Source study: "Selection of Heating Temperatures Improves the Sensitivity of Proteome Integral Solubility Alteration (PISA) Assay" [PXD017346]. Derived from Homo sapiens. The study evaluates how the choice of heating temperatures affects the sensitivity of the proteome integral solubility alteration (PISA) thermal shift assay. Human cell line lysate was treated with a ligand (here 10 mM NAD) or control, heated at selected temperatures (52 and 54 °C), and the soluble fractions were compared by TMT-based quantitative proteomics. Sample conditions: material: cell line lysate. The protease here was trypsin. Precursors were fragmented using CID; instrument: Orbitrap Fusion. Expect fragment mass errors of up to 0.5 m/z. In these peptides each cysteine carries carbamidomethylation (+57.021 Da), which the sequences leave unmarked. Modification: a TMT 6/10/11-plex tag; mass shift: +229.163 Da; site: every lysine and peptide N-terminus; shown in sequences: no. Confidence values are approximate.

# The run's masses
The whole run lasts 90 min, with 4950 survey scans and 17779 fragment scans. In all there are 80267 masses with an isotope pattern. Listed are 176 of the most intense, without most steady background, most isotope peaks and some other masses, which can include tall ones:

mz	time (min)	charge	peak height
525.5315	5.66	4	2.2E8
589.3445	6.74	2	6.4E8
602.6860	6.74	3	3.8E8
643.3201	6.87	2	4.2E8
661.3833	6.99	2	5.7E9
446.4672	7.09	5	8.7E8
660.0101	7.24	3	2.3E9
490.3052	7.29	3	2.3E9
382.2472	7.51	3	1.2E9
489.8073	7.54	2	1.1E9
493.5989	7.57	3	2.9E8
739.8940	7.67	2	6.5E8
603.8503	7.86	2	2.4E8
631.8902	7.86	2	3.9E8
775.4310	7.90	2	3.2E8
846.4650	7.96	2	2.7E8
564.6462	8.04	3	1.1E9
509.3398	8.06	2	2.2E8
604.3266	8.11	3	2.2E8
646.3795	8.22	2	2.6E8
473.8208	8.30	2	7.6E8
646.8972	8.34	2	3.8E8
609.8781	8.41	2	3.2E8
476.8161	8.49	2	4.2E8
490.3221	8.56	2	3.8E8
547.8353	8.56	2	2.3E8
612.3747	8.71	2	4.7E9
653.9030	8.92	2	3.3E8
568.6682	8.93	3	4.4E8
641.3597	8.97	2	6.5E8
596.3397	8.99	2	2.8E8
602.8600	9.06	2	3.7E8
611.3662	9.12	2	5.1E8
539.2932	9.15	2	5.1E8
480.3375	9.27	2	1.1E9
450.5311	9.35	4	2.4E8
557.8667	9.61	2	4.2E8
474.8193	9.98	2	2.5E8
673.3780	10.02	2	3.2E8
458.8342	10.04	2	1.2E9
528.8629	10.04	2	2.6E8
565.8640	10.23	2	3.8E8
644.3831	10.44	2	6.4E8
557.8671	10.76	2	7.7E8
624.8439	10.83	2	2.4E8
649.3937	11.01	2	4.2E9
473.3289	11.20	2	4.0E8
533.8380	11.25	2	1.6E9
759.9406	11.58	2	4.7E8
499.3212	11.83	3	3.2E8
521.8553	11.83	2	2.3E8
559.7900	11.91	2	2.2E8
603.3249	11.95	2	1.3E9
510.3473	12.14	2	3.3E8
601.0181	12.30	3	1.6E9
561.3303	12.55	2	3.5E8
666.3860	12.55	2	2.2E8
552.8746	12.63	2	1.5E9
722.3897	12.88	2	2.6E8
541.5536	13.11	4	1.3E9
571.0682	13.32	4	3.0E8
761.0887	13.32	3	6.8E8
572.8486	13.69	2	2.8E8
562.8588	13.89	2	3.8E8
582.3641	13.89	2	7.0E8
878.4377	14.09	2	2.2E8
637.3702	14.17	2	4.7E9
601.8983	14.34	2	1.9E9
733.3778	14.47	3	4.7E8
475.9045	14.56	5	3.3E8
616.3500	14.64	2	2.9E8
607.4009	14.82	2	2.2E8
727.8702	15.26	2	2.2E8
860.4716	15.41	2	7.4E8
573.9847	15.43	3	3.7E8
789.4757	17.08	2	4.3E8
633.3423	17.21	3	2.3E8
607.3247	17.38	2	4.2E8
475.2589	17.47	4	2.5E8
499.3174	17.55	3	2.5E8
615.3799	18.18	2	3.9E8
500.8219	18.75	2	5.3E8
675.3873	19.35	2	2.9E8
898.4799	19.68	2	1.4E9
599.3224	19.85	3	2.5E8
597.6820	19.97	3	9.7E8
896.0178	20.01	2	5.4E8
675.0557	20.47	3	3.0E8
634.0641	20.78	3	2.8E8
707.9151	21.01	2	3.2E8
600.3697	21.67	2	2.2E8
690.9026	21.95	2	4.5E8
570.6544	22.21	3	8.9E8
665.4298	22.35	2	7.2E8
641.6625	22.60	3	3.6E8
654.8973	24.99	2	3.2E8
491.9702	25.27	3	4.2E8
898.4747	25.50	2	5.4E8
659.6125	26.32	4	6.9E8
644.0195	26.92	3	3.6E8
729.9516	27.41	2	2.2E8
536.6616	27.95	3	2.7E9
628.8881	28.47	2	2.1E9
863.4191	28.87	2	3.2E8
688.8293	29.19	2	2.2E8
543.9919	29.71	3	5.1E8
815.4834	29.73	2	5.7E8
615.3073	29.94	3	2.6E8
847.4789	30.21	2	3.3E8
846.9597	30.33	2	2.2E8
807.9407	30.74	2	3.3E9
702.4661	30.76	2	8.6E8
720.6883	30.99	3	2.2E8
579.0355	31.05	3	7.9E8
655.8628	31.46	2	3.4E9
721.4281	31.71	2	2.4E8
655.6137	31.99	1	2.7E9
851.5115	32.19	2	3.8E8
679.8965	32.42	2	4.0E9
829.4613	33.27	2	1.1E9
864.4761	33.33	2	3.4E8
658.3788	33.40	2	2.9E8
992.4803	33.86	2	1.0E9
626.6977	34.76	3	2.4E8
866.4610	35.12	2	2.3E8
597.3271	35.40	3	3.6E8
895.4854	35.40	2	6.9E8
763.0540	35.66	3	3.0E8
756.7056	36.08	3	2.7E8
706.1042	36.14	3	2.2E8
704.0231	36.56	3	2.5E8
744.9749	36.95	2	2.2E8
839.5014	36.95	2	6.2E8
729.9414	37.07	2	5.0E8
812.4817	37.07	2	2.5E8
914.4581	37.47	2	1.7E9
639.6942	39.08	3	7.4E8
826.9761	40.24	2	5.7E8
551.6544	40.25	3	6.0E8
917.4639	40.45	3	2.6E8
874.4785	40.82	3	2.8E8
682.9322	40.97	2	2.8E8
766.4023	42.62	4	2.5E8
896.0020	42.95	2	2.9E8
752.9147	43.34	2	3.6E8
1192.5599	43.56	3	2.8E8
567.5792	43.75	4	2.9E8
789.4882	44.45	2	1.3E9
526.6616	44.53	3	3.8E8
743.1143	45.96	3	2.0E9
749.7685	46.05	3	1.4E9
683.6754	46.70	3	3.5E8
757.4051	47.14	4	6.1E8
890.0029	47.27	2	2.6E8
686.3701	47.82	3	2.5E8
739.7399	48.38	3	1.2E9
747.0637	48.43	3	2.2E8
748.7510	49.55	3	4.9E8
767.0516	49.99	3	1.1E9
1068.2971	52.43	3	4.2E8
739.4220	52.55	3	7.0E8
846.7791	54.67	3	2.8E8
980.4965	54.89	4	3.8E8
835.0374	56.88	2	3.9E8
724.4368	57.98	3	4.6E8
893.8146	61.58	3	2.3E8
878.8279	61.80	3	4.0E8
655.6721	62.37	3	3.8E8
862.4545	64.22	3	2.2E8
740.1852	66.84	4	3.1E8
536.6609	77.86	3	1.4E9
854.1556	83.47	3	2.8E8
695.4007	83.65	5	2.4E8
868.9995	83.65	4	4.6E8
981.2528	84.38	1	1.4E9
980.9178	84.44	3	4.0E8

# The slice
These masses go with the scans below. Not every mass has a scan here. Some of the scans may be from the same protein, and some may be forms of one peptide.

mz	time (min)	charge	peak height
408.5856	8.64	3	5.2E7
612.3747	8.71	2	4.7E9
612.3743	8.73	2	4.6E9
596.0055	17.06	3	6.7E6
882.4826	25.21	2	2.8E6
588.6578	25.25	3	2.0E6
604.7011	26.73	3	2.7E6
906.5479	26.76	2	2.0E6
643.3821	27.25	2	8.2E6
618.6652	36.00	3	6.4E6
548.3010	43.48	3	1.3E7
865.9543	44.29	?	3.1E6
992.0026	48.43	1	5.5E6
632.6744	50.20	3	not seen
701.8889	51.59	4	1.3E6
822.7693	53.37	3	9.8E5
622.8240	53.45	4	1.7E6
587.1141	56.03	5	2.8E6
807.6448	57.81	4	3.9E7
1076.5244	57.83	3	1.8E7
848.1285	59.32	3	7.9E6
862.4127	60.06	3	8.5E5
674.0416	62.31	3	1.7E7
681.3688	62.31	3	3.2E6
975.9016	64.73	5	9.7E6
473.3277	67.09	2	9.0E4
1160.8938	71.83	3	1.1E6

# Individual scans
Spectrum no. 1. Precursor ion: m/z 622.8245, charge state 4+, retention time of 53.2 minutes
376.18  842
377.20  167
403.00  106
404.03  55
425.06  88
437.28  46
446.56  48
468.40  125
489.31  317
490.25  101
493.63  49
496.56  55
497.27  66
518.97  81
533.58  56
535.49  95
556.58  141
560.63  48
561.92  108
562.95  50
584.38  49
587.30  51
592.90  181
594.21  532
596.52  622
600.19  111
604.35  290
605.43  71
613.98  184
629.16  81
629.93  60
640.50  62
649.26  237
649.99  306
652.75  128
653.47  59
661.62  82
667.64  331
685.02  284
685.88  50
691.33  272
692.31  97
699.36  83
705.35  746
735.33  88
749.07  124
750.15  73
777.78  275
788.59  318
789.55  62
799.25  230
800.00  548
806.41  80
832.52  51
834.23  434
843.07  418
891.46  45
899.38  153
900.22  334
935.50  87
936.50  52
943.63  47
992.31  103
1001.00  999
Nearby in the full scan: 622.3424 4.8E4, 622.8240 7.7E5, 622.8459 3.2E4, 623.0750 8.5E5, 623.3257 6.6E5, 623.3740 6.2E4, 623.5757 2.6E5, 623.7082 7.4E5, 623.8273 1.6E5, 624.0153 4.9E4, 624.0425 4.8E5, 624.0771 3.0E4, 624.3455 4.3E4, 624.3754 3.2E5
Peak annotations: y1 at 376.18 | b9 2+ at 596.52 | b14 2+ at 843.07 | y2 at 489.31 | y3 at 604.35 | y11 2+ at 685.02 | y13 2+ at 777.78 | y4 at 691.33 | y10 2+ at 649.26 | b13 2+ at 799.25 | y9 2+ at 592.90 | y1 isotope at 377.20 | b15 2+ at 899.38 | b10 2+ at 652.75 | y12 2+ at 749.07 | y5 2+ at 403.00 | b7 at 992.31 | y2 isotope at 490.25 | y4 isotope at 692.31 | b4 at 735.33 | b5 at 806.41 | y3 isotope at 605.43 | y6 at 891.46
ID: GWFDAEGQALDGVSISDLK with a sodium ion in place of a proton (+21.982 Da) (unlocalised) (confidence 0.90)
From: Replication protein A 70 kDa DNA-binding subunit (RPA1, P27694)

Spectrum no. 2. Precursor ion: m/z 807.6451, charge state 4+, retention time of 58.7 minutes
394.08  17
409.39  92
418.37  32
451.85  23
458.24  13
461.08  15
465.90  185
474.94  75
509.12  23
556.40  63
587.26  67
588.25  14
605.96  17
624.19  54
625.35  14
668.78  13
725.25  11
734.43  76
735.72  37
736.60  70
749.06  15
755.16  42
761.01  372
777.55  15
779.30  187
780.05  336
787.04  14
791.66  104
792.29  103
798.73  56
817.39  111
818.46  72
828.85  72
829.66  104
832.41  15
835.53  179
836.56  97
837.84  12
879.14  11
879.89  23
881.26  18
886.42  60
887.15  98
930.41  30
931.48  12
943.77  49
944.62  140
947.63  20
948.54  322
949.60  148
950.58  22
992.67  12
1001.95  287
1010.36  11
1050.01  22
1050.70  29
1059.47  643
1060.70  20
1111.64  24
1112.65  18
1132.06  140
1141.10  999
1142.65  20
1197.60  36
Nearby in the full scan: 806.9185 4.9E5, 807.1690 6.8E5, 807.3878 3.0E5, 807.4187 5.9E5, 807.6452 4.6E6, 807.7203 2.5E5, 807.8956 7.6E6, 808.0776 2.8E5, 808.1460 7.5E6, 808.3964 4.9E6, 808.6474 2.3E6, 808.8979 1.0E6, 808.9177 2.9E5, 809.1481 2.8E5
Peak annotations: y18 2+ at 1059.47 | y19 3+ at 761.01 | b6 at 948.54 | y17 2+ or b15 2+ at 1001.95 | y13 2+ at 779.30 | b5 at 835.53 | b6 isotope at 949.60 | b5-H2O at 817.39 | b5 isotope at 836.56 | b4 at 734.43 | b5-H2O isotope at 818.46 | y14 2+ at 828.85 | b3 at 587.26 | y4 at 556.40 | y15 2+ at 886.42 | b7 at 1111.64 | b7 isotope at 1112.65 | b3 isotope at 588.25
ID: DLEFTIYDDDDVSPFLEGLEERPQR (confidence 0.99)
From: Proteasome subunit alpha type-1 (PSMA1, P25786)

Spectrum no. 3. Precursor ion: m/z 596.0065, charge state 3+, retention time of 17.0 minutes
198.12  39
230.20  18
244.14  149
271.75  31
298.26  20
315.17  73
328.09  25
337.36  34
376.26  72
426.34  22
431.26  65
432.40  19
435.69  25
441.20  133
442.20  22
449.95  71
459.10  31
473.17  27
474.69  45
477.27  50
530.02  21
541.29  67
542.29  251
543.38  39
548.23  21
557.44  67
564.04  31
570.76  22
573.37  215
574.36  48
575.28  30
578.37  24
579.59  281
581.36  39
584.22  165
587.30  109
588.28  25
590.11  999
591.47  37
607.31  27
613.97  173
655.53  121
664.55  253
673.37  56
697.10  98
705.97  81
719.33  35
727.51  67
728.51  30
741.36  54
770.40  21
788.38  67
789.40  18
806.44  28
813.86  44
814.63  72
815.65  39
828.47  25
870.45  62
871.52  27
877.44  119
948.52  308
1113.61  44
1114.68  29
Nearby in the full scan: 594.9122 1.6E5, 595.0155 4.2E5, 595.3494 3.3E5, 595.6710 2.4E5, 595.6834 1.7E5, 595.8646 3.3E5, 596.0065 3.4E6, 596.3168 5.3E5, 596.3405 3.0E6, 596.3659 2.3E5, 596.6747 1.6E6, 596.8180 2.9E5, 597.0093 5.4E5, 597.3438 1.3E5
Peak annotations: no assignments
ID: unassigned

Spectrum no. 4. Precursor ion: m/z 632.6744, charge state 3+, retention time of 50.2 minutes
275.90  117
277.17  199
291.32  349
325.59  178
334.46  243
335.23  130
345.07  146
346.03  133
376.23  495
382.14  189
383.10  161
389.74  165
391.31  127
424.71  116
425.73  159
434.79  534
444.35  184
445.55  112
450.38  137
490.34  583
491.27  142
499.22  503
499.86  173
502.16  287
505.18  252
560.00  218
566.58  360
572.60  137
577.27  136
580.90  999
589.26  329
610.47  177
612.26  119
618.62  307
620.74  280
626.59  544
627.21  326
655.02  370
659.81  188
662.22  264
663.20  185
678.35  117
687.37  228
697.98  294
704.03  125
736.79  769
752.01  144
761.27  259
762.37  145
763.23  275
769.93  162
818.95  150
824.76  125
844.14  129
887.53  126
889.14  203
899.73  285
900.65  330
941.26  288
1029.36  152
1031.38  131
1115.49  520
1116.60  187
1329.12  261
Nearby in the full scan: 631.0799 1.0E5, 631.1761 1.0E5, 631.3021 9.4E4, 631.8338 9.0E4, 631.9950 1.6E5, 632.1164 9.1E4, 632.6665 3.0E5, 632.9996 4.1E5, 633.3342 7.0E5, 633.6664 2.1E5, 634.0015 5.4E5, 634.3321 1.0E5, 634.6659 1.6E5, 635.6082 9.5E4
Peak annotations: b8 2+ at 580.90 | b7-H2O 2+ at 490.34 | p-H2O 3+ at 626.59 | b6 2+ at 434.79 | y9 at 1115.49 | b7 2+ at 499.22 | b3 2+ at 291.32 | y5 at 589.26 | b10 2+ at 697.98 | y4 at 502.16 | y9 isotope at 1116.60 | b2 at 444.35 | b1 at 345.07 | y7 2+ at 450.38 | b5 2+ at 391.31 | y2 at 275.90
ID: DVHSLSEYFSLLTR (confidence 0.99)
From: Beta-1,3-N-acetylglucosaminyltransferase lunatic fringe (LFNG, Q8NES3)

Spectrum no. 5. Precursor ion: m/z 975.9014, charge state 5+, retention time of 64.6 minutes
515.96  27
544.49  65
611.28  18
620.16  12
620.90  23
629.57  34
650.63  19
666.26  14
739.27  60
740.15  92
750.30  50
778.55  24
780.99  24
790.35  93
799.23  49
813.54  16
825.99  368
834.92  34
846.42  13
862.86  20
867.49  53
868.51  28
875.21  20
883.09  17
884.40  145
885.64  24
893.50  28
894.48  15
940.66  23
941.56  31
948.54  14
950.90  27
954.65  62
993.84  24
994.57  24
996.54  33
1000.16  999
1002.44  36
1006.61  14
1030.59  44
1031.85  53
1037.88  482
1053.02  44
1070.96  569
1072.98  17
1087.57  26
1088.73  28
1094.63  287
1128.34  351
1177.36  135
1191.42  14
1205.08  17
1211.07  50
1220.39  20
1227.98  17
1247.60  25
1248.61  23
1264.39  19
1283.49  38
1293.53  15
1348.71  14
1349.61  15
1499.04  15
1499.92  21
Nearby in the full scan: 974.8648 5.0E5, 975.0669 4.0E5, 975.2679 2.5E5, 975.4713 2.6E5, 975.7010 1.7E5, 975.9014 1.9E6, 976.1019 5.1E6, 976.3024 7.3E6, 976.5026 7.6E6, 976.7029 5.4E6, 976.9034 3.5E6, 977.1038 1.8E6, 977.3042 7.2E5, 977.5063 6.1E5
Peak annotations: b13 2+ at 884.40 | b5 at 867.49 | b6 at 1030.59 | b5 isotope at 868.51 | y6 at 893.50 | y8-NH3 at 1088.73 | b7 at 1087.57 | b8 at 1247.60 | y5-H2O at 778.55 | b8 isotope at 1248.61 | y6 isotope at 894.48
ID: AYFQQYGCTFTAVIPTNVFGPHDNFNIEDGHVLPGLIHK (confidence 0.90)
From: GDP-L-fucose synthase (GFUS, Q13630)

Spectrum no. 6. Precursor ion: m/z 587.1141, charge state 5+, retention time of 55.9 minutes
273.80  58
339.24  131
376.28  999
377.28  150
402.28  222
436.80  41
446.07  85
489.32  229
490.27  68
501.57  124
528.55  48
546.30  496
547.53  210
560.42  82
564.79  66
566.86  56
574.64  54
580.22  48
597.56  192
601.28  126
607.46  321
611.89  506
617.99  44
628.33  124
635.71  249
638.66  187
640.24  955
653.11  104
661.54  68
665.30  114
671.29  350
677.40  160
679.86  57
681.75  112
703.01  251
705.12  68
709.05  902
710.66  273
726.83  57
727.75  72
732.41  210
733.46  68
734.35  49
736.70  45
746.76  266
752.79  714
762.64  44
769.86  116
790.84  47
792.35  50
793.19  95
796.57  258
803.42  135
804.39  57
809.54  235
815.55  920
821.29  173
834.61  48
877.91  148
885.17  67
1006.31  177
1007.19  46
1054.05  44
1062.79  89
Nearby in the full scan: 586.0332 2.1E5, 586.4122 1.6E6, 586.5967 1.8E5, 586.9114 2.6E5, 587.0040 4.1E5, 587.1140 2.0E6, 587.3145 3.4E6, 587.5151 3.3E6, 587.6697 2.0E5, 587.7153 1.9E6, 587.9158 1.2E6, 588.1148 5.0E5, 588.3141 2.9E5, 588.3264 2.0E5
Peak annotations: y1 at 376.28 | y3 at 546.30 | y17 3+ at 710.66 | y2 at 489.32 | b4 at 732.41 | y15 3+ at 638.66 | b16 2+ at 1006.31 | y4 at 677.40 | y1 isotope at 377.28 | b5 at 803.42 | y4 2+ at 339.24 | b3 at 601.28 | y16 3+ or y10 2+ at 681.75 | b17 2+ at 1062.79 | b4 isotope at 733.46 | y2 isotope at 490.27 | b14 2+ at 885.17 | y3 2+ at 273.80 | b5 isotope at 804.39 | y9 2+ at 617.99
ID: EIEMASEERPPAQALEIMMGLK (confidence 0.99)
From: Microtubule-associated protein 4 (MAP4, P27816)

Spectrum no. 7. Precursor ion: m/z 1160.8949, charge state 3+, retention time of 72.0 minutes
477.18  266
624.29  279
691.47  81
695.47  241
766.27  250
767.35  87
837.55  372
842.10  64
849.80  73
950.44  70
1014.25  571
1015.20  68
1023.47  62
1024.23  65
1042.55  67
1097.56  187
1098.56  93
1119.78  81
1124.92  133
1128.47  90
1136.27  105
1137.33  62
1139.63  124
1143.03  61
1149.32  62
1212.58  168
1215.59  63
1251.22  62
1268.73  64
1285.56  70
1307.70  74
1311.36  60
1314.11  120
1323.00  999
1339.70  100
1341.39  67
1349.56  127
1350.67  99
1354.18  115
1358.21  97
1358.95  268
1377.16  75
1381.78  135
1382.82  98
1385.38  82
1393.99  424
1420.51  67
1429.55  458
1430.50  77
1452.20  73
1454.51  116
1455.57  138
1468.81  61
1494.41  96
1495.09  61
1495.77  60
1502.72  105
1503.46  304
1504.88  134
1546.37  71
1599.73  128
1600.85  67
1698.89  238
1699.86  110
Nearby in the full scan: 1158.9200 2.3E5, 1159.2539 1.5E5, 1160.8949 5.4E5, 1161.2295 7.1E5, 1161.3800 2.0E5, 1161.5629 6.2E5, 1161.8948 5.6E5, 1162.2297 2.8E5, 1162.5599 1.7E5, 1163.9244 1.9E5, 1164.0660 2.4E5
Peak annotations: b22 2+ at 1323.00 | b17 2+ at 1014.25 | b25 2+ at 1429.55 | b24 2+ at 1393.99 | y8 at 837.55 | y5 at 624.29 | y4 at 477.18 | y7 at 766.27 | y6 at 695.47 | b14 at 1698.89 | b8 at 1097.56 | y27 2+ at 1455.57 | b11 at 1381.78 | b13 at 1599.73 | y13 at 1454.51 | b14 isotope at 1699.86 | b26 2+ at 1502.72 | y12 or y24 2+ at 1339.70 | b11 isotope at 1382.82 | b23 2+ at 1358.21 | b8 isotope at 1098.56 | y7 isotope at 767.35 | b11 2+ at 691.47 | b27 2+ at 1546.37 | b7 at 950.44 | b13 isotope at 1600.85 | b10 at 1268.73 | y9 at 1023.47 | b12 at 1468.81
ID: LTQSSGFFGNLSMVTNLDDSNWAAAFSSQR (confidence 0.99)
From: Nuclear pore complex protein Nup107 (NUP107, P57740)

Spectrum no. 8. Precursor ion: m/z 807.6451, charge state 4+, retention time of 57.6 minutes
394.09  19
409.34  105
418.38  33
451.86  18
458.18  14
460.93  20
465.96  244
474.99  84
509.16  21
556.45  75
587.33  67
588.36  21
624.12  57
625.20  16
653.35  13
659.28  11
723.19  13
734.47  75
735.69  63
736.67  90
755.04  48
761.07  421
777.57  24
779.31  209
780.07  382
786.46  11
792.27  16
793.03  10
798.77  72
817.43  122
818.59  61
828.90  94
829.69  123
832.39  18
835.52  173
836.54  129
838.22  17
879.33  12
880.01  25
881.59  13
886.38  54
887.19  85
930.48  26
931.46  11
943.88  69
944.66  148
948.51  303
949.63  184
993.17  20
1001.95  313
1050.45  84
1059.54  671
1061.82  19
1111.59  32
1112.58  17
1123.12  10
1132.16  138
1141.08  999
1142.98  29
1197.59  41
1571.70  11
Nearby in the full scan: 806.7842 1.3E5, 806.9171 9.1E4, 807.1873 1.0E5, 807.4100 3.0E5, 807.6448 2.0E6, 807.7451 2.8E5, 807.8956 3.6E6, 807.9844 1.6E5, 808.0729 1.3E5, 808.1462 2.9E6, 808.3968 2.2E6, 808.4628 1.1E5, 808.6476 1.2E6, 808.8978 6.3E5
The same precursor as scan 2. The peaks in common include scan 2's b5, b6, b7, y4, y13 2+, y14 2+, y15 2+ and y19 3+.
Peak annotations: y19 3+ at 761.07 | y17 2+ or b15 2+ at 1001.95 | b6 at 948.51 | y13 2+ at 779.31 | b6 isotope at 949.63 | b5 at 835.52 | b5-H2O at 817.43 | y14 2+ at 828.90 | b6 2+ at 474.99 | y18-H2O 2+ or y18-NH3 2+ at 1050.45 | y4 at 556.45 | b4 at 734.47 | y20 3+ at 798.77 | y16 2+ at 943.88 | b3 at 587.33 | b5-H2O isotope at 818.59 | y15 2+ at 886.38 | b5 2+ at 418.38 | b7 at 1111.59 | b6-H2O at 930.48 | b3 isotope at 588.36 | b7 isotope at 1112.58 | b6-H2O isotope at 931.46
ID: DLEFTIYDDDDVSPFLEGLEERPQR (confidence 0.99)
From: Proteasome subunit alpha type-1 (PSMA1, P25786)

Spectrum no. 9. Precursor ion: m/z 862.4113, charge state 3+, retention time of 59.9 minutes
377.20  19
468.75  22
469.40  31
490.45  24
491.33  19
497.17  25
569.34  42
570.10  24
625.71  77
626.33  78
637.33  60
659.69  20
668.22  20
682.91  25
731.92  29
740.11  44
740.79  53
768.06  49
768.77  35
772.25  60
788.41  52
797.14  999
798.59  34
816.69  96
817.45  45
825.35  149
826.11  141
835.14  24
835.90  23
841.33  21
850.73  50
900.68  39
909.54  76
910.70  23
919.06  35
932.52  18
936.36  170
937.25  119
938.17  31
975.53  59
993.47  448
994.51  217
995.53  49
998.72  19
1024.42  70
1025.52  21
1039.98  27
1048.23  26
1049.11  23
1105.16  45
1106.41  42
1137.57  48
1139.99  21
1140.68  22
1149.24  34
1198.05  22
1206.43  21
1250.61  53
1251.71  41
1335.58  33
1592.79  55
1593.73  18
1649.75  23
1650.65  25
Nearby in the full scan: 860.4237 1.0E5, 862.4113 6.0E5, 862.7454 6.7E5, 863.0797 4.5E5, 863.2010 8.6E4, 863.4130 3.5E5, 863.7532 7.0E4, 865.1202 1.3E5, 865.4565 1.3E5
Peak annotations: b12 2+ at 797.14 | y9 at 993.47 | y9 isotope at 994.51 | y8 at 936.36 | b13 2+ at 825.35 | y8 isotope at 937.25 | b13-H2O 2+ at 816.69 | b7 at 1024.42 | y5 at 637.33 | b12 at 1592.79 | b9 at 1250.61 | b8 at 1137.57 | b18 2+ at 1105.16 | b9 isotope at 1251.71 | y12 at 1335.58 | b13 isotope at 1650.65 | b13 at 1649.75 | y8 2+ at 468.75 | b7 isotope at 1025.52 | y3 at 377.20 | b12 isotope at 1593.73
ID: GCFSDLDLIDNLGPAMM[Oxidation]LSDR (confidence 0.90); GCFSDLDLIDNLGPAM[Oxidation]MLSDR (confidence 0.10)
The doubt is over which residue is modified.
From: Nuclear pore complex protein Nup85 (NUP85, Q9BW27)

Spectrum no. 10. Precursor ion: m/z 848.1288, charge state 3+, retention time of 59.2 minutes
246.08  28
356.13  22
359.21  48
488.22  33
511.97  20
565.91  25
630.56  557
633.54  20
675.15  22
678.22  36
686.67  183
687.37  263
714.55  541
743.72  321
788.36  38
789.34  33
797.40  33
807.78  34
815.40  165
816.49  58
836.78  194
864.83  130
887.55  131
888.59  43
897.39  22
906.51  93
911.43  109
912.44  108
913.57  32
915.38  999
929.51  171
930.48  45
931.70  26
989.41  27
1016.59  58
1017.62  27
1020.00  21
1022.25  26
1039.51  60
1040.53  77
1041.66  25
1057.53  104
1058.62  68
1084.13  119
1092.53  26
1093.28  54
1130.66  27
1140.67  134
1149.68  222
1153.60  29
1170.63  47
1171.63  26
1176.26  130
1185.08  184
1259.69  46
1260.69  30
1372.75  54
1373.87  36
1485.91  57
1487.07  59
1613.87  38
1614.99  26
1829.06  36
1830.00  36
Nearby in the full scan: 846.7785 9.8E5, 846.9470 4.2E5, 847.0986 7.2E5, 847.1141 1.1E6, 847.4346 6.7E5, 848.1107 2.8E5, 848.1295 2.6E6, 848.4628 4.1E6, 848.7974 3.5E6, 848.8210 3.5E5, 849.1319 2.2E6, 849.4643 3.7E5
Peak annotations: b14 2+ at 915.38 | b9 2+ at 630.56 | y6 at 714.55 | b11 2+ at 743.72 | b10 2+ at 687.37 | b19 2+ at 1185.08 | y8 at 929.51 | y7 at 815.40 | b6 at 887.55 | b13 2+ at 864.83 | y8-H2O at 911.43 | y9 at 1057.53 | y9-NH3 at 1040.53 | y9 isotope at 1058.62 | y9-H2O at 1039.51 | b11 isotope at 1487.07 | y7 isotope at 816.49 | b7 at 1016.59 | b11 at 1485.91 | b10 at 1372.75 | y3 at 359.21 | y10 at 1170.63 | b9 at 1259.69 | y8 isotope at 930.48 | b6 isotope at 888.59 | b12 at 1613.87 | b5 at 788.36 | b10 isotope at 1373.87 | b14 at 1829.06 | b14 isotope at 1830.00 | y4 at 488.22 | y7-H2O at 797.40 | b9 isotope at 1260.69 | y10-NH3 at 1153.60 | y2 at 246.08 | b7 isotope at 1017.62 | b8 at 1130.66 | b17 2+ at 1092.53 | b12 isotope at 1614.99 | y10 isotope at 1171.63 | y9-NH3 isotope at 1041.66 | y11-H2O 2+ at 633.54
ID: GIQFLVENELLQNTPEEIAR (confidence 0.99)
From: Cytohesin-2 (CYTH2, Q99418)

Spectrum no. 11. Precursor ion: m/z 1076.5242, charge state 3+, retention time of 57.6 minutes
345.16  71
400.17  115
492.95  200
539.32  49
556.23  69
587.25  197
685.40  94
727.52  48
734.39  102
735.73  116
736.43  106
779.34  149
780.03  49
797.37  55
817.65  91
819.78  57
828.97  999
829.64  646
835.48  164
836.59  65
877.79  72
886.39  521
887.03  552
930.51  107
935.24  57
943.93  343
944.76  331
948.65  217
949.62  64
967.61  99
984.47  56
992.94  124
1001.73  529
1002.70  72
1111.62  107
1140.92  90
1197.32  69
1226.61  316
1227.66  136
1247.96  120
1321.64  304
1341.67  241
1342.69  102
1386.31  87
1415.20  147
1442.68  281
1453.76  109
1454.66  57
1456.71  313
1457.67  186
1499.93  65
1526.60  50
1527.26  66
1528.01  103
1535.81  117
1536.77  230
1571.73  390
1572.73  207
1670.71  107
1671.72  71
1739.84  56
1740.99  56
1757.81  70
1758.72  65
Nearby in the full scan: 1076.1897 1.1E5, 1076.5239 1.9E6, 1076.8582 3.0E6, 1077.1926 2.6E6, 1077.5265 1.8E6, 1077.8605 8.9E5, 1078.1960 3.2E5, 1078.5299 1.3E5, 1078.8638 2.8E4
Same neutral mass as scan 2, in a different charge state. Shared peaks include scan 2's b3, b4, b5, b6, b7, y13 2+, y14 2+ and y15 2+.
Peak annotations: y14 2+ at 828.97 | y17 2+ or b15 2+ at 1001.73 | y15 2+ at 886.39 | b11 at 1571.73 | y16 2+ at 943.93 | b8 or y10 at 1226.61 | b10 at 1456.71 | y24 2+ at 1442.68 | b9 at 1341.67 | b6 at 948.65 | b11 isotope at 1572.73 | y8 2+ at 492.95 | b3 at 587.25 | b10 isotope at 1457.67 | b5 at 835.48 | y13 2+ at 779.34 | y21 2+ at 1247.96 | y12 2+ at 735.73 | y3 at 400.17 | y12-NH3 at 1453.76 | b12 at 1670.71 | b6-H2O at 930.51 | b7 at 1111.62 | b4 at 734.39 | b9 isotope at 1342.69 | y8-NH3 at 967.61 | y5 at 685.40 | y19 2+ at 1140.92 | b12 isotope at 1671.72 | b1 at 345.16 | b13 at 1757.81 | y20 2+ at 1197.32 | b24 2+ at 1527.26 | b13 isotope at 1758.72 | b5 isotope at 836.59 | b6 isotope at 949.62 | y12-NH3 isotope at 1454.66 | b13-H2O at 1739.84 | y8 at 984.47 | b13-H2O isotope at 1740.99 | y6-NH3 at 797.37 | y4-NH3 at 539.32
ID: DLEFTIYDDDDVSPFLEGLEERPQR (confidence 0.99)
From: Proteasome subunit alpha type-1 (PSMA1, P25786)

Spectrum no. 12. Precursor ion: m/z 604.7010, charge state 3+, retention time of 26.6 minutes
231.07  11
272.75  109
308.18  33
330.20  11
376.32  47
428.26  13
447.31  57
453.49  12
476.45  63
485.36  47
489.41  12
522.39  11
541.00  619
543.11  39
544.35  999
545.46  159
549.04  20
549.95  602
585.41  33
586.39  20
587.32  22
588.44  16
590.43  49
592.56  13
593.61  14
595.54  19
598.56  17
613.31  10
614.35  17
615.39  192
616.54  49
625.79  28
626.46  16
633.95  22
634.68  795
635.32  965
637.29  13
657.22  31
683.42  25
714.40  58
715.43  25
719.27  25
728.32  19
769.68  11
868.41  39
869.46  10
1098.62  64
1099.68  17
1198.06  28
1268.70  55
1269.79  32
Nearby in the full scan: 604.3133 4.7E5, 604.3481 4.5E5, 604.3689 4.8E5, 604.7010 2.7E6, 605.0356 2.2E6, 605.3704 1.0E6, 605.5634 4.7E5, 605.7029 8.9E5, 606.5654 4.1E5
Peak annotations: y3 at 544.35 | b10 2+ at 635.32 | b8-H2O 2+ at 541.00 | b8 2+ at 549.95 | y4 at 615.39 | y3 isotope at 545.46 | y3 2+ at 272.75 | b8 at 1098.62 | b7-H2O 2+ at 476.45 | y5 at 714.40 | y2 at 447.31 | b10 at 1268.70 | y4 isotope at 616.54 | b9-H2O 2+ at 590.43 | b7 2+ at 485.36 | y1 at 376.32 | b6 at 868.41 | y4 2+ at 308.18 | b10 isotope at 1269.79 | b10-H2O 2+ at 625.79 | b11 2+ at 683.42 | y5 isotope at 715.43 | b8 isotope at 1099.68 | b2 at 428.26 | b6 isotope at 869.46
ID: VVLPTETEVAPAK (confidence 0.99)
From: Microtubule-associated protein 4 (MAP4, P27816)

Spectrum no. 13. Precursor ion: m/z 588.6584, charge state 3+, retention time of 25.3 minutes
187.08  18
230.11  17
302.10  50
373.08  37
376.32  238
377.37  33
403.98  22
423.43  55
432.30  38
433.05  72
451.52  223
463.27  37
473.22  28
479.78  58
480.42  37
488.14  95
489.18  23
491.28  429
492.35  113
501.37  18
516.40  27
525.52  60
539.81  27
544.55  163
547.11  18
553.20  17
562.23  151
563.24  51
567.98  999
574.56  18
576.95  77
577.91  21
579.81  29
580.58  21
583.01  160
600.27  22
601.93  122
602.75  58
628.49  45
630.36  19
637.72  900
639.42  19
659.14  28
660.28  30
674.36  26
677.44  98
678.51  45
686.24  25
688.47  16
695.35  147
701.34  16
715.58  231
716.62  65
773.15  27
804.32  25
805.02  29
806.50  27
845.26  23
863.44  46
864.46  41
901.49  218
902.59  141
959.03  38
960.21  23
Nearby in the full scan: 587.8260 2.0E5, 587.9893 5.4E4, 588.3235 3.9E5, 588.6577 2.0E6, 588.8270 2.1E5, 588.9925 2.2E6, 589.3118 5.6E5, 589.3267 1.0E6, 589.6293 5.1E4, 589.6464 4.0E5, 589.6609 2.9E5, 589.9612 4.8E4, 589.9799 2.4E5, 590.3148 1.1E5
Peak annotations: b10 2+ at 637.72 | y2 at 491.28 | y1 at 376.32 | b5 at 715.58 | b6 2+ at 451.52 | b6 at 901.49 | b8 2+ at 544.55 | p-H2O 3+ at 583.01 | y3 at 562.23 | b6 isotope at 902.59 | b9 2+ at 601.93 | y2 isotope at 492.35 | y4 at 677.44 | b5 isotope at 716.62 | y7 2+ at 525.52 | b7 2+ at 479.78 | y3 isotope at 563.24 | y6 at 863.44 | y4 isotope at 678.51 | y6 2+ at 432.30 | y1 isotope at 377.37 | y5 at 806.50 | b3 at 501.37
ID: VTATLWGEDADK (confidence 0.99)
From: Replication protein A 70 kDa DNA-binding subunit (RPA1, P27694)

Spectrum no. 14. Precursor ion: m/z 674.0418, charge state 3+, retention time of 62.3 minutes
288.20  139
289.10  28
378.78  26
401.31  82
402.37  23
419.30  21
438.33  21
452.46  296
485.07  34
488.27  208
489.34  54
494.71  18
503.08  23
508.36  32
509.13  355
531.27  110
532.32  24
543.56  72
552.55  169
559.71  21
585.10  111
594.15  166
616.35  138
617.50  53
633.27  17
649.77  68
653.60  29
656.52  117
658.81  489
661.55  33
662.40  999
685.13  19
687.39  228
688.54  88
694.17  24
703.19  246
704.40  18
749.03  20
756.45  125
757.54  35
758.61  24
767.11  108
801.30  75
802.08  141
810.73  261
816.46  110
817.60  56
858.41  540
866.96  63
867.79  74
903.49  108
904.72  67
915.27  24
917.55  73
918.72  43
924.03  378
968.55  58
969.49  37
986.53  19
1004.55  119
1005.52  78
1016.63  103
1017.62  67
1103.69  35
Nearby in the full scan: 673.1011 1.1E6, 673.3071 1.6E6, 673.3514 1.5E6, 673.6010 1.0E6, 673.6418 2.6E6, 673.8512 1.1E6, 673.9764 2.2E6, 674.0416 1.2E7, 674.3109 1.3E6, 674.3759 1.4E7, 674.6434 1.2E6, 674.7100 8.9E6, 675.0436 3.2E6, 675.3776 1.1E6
Peak annotations: b14-H2O 2+ at 858.41 | b10-H2O 2+ at 658.81 | b6 2+ at 452.46 | b13 2+ or y14 2+ at 810.73 | b11 2+ at 703.19 | y6 at 687.39 | y4 at 488.27 | b8 2+ at 552.55 | y2 at 288.20 | y5 at 616.35 | b5 at 756.45 | y9 at 1004.55 | b3 at 531.27 | y7 at 816.46 | b6 at 903.49 | b12 2+ at 767.11 | b7 at 1016.63 | y6 isotope at 688.54 | y3 at 401.31 | y9 isotope at 1005.52 | y8 at 917.55 | b7 isotope at 1017.62 | b14 2+ at 866.96 | y7 isotope at 817.60 | y4 isotope at 489.34 | y5 isotope at 617.50 | y8 isotope at 918.72 | b8 at 1103.69 | b5 isotope at 757.54 | b3 isotope at 532.32 | y3 isotope at 402.37
ID: LGMPQFLSTEAQSLLR (confidence 0.99)
From: Ribosomal protein S6 kinase alpha-1 (RPS6KA1, Q15418)

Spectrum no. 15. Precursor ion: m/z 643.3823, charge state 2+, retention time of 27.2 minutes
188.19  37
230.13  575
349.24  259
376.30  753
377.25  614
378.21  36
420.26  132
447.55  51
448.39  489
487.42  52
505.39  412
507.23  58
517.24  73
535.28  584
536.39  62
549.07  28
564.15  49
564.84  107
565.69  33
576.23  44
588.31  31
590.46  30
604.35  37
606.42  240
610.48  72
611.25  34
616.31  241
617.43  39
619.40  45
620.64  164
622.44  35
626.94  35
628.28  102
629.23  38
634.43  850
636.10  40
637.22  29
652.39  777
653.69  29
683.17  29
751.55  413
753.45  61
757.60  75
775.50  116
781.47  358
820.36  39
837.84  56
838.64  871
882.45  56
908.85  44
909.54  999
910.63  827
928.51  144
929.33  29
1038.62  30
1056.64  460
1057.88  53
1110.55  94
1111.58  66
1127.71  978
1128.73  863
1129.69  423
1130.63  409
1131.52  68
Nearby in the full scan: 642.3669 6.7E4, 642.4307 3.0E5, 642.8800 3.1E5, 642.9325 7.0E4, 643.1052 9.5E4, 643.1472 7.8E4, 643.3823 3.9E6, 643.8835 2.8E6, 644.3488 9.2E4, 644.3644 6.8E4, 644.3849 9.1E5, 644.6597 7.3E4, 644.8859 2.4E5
Peak annotations: y6 at 909.54 | y5 at 838.64 | y3 at 652.39 | y1 at 376.30 | b3 at 535.28 | b2 at 448.39 | y4 at 751.55 | y2 at 505.39 | b5 at 781.47 | a1 at 349.24 | b4-H2O at 616.31 | a4 at 606.42 | b3-H2O at 517.24 | b3 isotope at 536.39 | a5 at 753.45 | y2-H2O at 487.42 | b4-H2O isotope at 617.43
ID: FASVFEK (confidence 0.99)
From: Actin-related protein 2/3 complex subunit 2 (ARPC2, O15144)

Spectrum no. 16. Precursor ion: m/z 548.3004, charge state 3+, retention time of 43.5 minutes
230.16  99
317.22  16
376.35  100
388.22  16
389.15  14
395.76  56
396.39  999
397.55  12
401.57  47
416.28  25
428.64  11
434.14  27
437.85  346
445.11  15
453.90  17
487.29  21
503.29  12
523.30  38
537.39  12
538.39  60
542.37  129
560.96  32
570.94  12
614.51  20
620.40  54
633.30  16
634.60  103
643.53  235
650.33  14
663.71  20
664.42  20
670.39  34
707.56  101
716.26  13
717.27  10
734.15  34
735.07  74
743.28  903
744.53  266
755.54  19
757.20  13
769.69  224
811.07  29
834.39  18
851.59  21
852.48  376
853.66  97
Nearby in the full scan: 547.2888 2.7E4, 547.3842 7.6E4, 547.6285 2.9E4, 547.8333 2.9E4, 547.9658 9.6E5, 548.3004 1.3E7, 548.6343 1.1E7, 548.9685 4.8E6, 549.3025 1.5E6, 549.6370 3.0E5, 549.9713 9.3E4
Peak annotations: b6 2+ at 437.85 | y4 at 769.69 | p-H2O 3+ at 542.37 | b9 2+ at 634.60 | y1 at 376.35 | y2 at 523.30 | y3 at 670.39 | b8 2+ at 560.96 | b2 at 416.28 | b7 2+ at 487.29 | y9 2+ at 663.71
ID: SVSFSDVFFK + a sodium ion in place of a proton (+21.982 Da) (site open) (confidence 0.40); anything else (confidence 0.60)
From: NADH dehydrogenase [ubiquinone] 1 beta subcomplex subunit 3 (NDUFB3, O43676), if the peptide is right

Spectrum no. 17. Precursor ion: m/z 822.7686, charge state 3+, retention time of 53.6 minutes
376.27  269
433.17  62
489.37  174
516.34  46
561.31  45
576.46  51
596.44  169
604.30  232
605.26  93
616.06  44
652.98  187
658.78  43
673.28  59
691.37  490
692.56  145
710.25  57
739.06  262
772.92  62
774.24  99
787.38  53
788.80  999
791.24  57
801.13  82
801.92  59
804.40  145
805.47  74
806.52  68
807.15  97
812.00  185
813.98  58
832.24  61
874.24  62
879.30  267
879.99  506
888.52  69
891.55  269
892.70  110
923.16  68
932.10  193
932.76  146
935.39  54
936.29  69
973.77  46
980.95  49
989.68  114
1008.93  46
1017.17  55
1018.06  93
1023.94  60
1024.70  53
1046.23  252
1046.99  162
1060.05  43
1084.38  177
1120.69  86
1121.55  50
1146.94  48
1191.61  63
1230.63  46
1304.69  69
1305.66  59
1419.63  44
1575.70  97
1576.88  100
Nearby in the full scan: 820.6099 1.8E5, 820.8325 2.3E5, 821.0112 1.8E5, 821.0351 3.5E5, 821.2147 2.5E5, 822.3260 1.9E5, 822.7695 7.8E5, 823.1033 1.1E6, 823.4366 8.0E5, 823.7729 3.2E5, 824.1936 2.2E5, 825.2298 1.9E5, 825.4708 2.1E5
Compared with scan 1, this peptide measures about 21.98 Da lighter. Shared peaks include scan 1's b9 2+, b10 2+, y1, y2, y3, y4 and y6. Shifted by that mass, divided by the ion's charge: scan 1's b15 2+ to 888.52.
Peak annotations: b13 2+ at 788.80 | y4 at 691.37 | y1 at 376.27 | y6 at 891.55 | b12 2+ at 739.06 | b18 2+ at 1046.23 | y3 at 604.30 | b16 2+ at 932.10 | b10 2+ at 652.98 | y2 at 489.37 | b9 2+ at 596.44 | y5 at 804.40 | y4 isotope at 692.56 | b17 2+ at 989.68 | y6 isotope at 892.70 | b13 isotope at 1576.88 | b13 at 1575.70 | y3 isotope at 605.26 | y5 isotope at 805.47 | b15 2+ at 888.52 | b10 at 1304.69 | b9 at 1191.61 | y4-H2O at 673.28 | b10 isotope at 1305.66 | b11 2+ at 710.25 | b6 at 935.39 | y5-NH3 at 787.38 | b11 at 1419.63
ID: GWFDAEGQALDGVSISDLK (confidence 0.99)
From: Replication protein A 70 kDa DNA-binding subunit (RPA1, P27694)

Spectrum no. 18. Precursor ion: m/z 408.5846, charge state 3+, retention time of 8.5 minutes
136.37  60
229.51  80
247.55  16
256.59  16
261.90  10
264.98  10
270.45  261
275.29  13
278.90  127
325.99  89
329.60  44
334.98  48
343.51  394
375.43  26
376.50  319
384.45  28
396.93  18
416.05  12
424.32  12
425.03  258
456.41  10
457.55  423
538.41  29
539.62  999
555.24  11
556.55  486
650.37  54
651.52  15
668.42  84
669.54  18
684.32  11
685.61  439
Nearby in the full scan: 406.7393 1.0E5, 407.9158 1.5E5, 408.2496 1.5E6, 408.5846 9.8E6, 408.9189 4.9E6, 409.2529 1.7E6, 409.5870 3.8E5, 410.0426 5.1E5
Peak annotations: y2 at 539.62 | b4 at 556.55 | b5 at 685.61 | b3 at 457.55 | b5 2+ at 343.51 | y5-H2O 2+ at 425.03 | b4 2+ at 278.90 | y3-H2O 2+ at 325.99 | y3 at 668.42 | b3 2+ at 229.51 | imm Y at 136.37 | b4-H2O at 538.41 | y4 2+ at 384.45 | y4-H2O 2+ at 375.43 | y3 isotope at 669.54
ID: GAVVEKY (confidence 0.85); anything else (confidence 0.15)
From: Unconventional myosin-IXb (MYO9B, Q13459)

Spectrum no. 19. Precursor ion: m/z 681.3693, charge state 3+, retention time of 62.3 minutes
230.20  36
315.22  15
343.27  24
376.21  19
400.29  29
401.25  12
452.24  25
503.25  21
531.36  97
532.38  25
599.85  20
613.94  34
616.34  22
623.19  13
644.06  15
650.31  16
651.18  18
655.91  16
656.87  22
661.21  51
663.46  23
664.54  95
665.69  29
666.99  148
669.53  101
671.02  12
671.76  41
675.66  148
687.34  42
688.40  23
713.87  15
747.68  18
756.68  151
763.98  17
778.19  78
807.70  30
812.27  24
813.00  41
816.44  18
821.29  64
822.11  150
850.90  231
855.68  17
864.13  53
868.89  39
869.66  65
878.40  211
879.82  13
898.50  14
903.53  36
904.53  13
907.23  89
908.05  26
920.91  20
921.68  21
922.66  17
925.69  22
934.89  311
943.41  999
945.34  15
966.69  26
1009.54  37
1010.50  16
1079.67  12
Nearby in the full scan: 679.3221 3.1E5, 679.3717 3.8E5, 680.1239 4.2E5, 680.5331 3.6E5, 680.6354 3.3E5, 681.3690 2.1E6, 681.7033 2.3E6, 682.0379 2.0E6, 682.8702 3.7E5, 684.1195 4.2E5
Peak annotations: no assignments
ID: none found

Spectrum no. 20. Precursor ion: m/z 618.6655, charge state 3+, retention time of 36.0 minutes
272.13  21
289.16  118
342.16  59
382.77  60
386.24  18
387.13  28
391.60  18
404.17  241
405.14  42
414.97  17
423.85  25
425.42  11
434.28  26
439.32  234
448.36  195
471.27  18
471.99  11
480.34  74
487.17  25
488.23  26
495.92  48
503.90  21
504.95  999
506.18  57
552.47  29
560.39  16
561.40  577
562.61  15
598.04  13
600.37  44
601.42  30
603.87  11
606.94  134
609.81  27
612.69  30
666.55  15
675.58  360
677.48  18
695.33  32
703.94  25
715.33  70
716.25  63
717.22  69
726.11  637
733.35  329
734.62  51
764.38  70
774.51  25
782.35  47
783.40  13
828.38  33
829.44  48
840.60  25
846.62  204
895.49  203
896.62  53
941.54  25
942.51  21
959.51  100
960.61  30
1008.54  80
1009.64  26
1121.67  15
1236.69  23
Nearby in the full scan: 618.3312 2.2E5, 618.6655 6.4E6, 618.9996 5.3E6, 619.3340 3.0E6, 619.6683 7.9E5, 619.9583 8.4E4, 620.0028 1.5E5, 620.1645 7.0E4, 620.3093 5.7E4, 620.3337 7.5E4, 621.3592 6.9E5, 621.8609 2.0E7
Peak annotations: b7 2+ at 504.95 | b11 2+ at 726.11 | b8 2+ at 561.40 | b10 2+ at 675.58 | y6 at 733.35 | y3 at 404.17 | y7 at 846.62 | b6 at 895.49 | b6 2+ at 448.36 | y2 at 289.16 | y8 at 959.51 | b7 at 1008.54 | y6-H2O at 715.33 | b5-H2O at 764.38 | b6 isotope at 896.62 | b7-H2O 2+ at 495.92 | y7-NH3 at 829.44 | b5 at 782.35 | y5-H2O at 600.37 | y3 isotope at 405.14 | y7-H2O at 828.38 | b4 at 695.33 | y8 isotope at 960.61 | y3-NH3 at 387.13 | b9-H2O 2+ at 609.81 | y4-NH3 at 488.23 | b7 isotope at 1009.64 | b12-H2O 2+ at 774.51 | y4-H2O at 487.17 | y7 2+ at 423.85 | y8-H2O at 941.54 | b13 2+ at 840.60 | b9 at 1236.69 | y2-NH3 at 272.13 | b8 at 1121.67 | b5 isotope at 783.40
ID: SYSQSILLDLTDNR (confidence 0.99)
From: CD109 antigen (CD109, Q6YHK3)

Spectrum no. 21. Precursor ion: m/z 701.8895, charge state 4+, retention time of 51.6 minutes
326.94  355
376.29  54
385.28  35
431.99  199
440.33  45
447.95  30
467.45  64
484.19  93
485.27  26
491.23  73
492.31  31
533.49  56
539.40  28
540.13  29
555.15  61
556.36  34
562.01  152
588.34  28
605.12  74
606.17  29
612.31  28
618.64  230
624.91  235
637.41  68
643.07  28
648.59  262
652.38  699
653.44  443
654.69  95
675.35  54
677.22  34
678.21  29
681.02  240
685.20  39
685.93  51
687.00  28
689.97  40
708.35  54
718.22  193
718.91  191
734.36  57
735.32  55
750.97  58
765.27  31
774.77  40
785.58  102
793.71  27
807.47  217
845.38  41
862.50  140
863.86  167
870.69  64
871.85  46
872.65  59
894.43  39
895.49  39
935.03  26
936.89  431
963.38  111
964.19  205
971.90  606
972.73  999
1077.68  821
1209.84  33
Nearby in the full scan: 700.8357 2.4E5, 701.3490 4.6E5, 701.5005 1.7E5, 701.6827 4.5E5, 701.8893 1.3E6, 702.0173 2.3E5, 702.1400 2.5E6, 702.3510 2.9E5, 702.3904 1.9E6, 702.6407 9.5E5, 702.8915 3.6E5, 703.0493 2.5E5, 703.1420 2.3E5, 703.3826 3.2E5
Peak annotations: y6 at 652.38 | b16 2+ at 971.90 | b15 2+ at 936.89 | y6 2+ at 326.94 | y8 2+ at 431.99 | y20 3+ at 718.22 | y15 3+ or b9 2+ at 562.01 | y8 at 862.50 | y14 2+ at 785.58 | y4 at 484.19 | y16 2+ at 870.69 | y3 at 385.28 | b3 at 539.40 | y17 2+ at 935.03 | y4 isotope at 485.27
ID: VLPNPEGEGLPHCLEAPLPAVLPR (confidence 0.99)
From: Nucleic acid dioxygenase ALKBH1 (ALKBH1, Q13686)

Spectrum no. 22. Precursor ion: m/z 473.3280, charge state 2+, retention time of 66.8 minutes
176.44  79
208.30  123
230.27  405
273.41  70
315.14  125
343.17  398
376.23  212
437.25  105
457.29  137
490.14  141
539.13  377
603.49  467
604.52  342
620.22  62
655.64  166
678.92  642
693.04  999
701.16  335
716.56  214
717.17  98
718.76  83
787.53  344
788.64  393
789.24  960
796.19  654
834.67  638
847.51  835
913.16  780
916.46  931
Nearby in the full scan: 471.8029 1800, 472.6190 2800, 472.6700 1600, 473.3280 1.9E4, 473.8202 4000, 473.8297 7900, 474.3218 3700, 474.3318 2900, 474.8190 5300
Peak annotations: no assignments
ID: unidentified

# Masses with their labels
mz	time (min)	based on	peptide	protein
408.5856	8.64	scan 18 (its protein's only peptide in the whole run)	GAVVEKY	MYO9B (rests on one peptide)
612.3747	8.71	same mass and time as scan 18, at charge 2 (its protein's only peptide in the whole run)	GAVVEKY	MYO9B (rests on one peptide)
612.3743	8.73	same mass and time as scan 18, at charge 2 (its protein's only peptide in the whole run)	GAVVEKY	MYO9B (rests on one peptide)
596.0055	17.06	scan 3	unassigned	-
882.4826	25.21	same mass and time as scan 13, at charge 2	VTATLWGEDADK	RPA1
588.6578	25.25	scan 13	VTATLWGEDADK	RPA1
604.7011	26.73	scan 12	VVLPTETEVAPAK	MAP4
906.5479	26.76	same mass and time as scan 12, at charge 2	VVLPTETEVAPAK	MAP4
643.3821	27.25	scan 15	FASVFEK	ARPC2
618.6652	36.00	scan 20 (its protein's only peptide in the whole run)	SYSQSILLDLTDNR	CD109 (rests on one peptide)
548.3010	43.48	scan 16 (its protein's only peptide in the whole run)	SVSFSDVFFK, carrying a sodium ion in place of a proton (+21.982 Da) at an undetermined site (only a guess)	NDUFB3, if the peptide is right (rests on one peptide)
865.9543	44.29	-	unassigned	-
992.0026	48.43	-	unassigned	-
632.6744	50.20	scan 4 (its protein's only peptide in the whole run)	DVHSLSEYFSLLTR	LFNG (rests on one peptide)
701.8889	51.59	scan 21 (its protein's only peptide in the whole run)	VLPNPEGEGLPHCLEAPLPAVLPR	ALKBH1 (rests on one peptide)
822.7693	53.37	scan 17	GWFDAEGQALDGVSISDLK	RPA1
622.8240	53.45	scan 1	GWFDAEGQALDGVSISDLK + a sodium ion in place of a proton (+21.982 Da) (site open)	RPA1
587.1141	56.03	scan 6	EIEMASEERPPAQALEIMMGLK	MAP4
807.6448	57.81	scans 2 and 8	DLEFTIYDDDDVSPFLEGLEERPQR	PSMA1
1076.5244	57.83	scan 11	DLEFTIYDDDDVSPFLEGLEERPQR	PSMA1
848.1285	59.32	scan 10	GIQFLVENELLQNTPEEIAR	CYTH2
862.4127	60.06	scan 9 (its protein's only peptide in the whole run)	GCFSDLDLIDNLGPAMM[Oxidation]LSDR (site uncertain)	NUP85 (rests on one peptide)
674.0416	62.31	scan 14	LGMPQFLSTEAQSLLR	RPS6KA1
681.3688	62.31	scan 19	unassigned	-
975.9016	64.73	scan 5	AYFQQYGCTFTAVIPTNVFGPHDNFNIEDGHVLPGLIHK	GFUS
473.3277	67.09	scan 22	unassigned	-
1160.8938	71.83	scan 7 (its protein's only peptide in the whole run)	LTQSSGFFGNLSMVTNLDDSNWAAAFSSQR	NUP107 (rests on one peptide)

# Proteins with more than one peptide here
- Scans 1, 13 and 17: 2 peptides of Replication protein A 70 kDa DNA-binding subunit (RPA1, P27694). These scans cover residues 356-367 and 413-431 of its 616 residues.
- Scans 6 and 12: 2 peptides of Microtubule-associated protein 4 (MAP4, P27816). These scans cover residues 225-246 and 334-346 of its 1152 residues.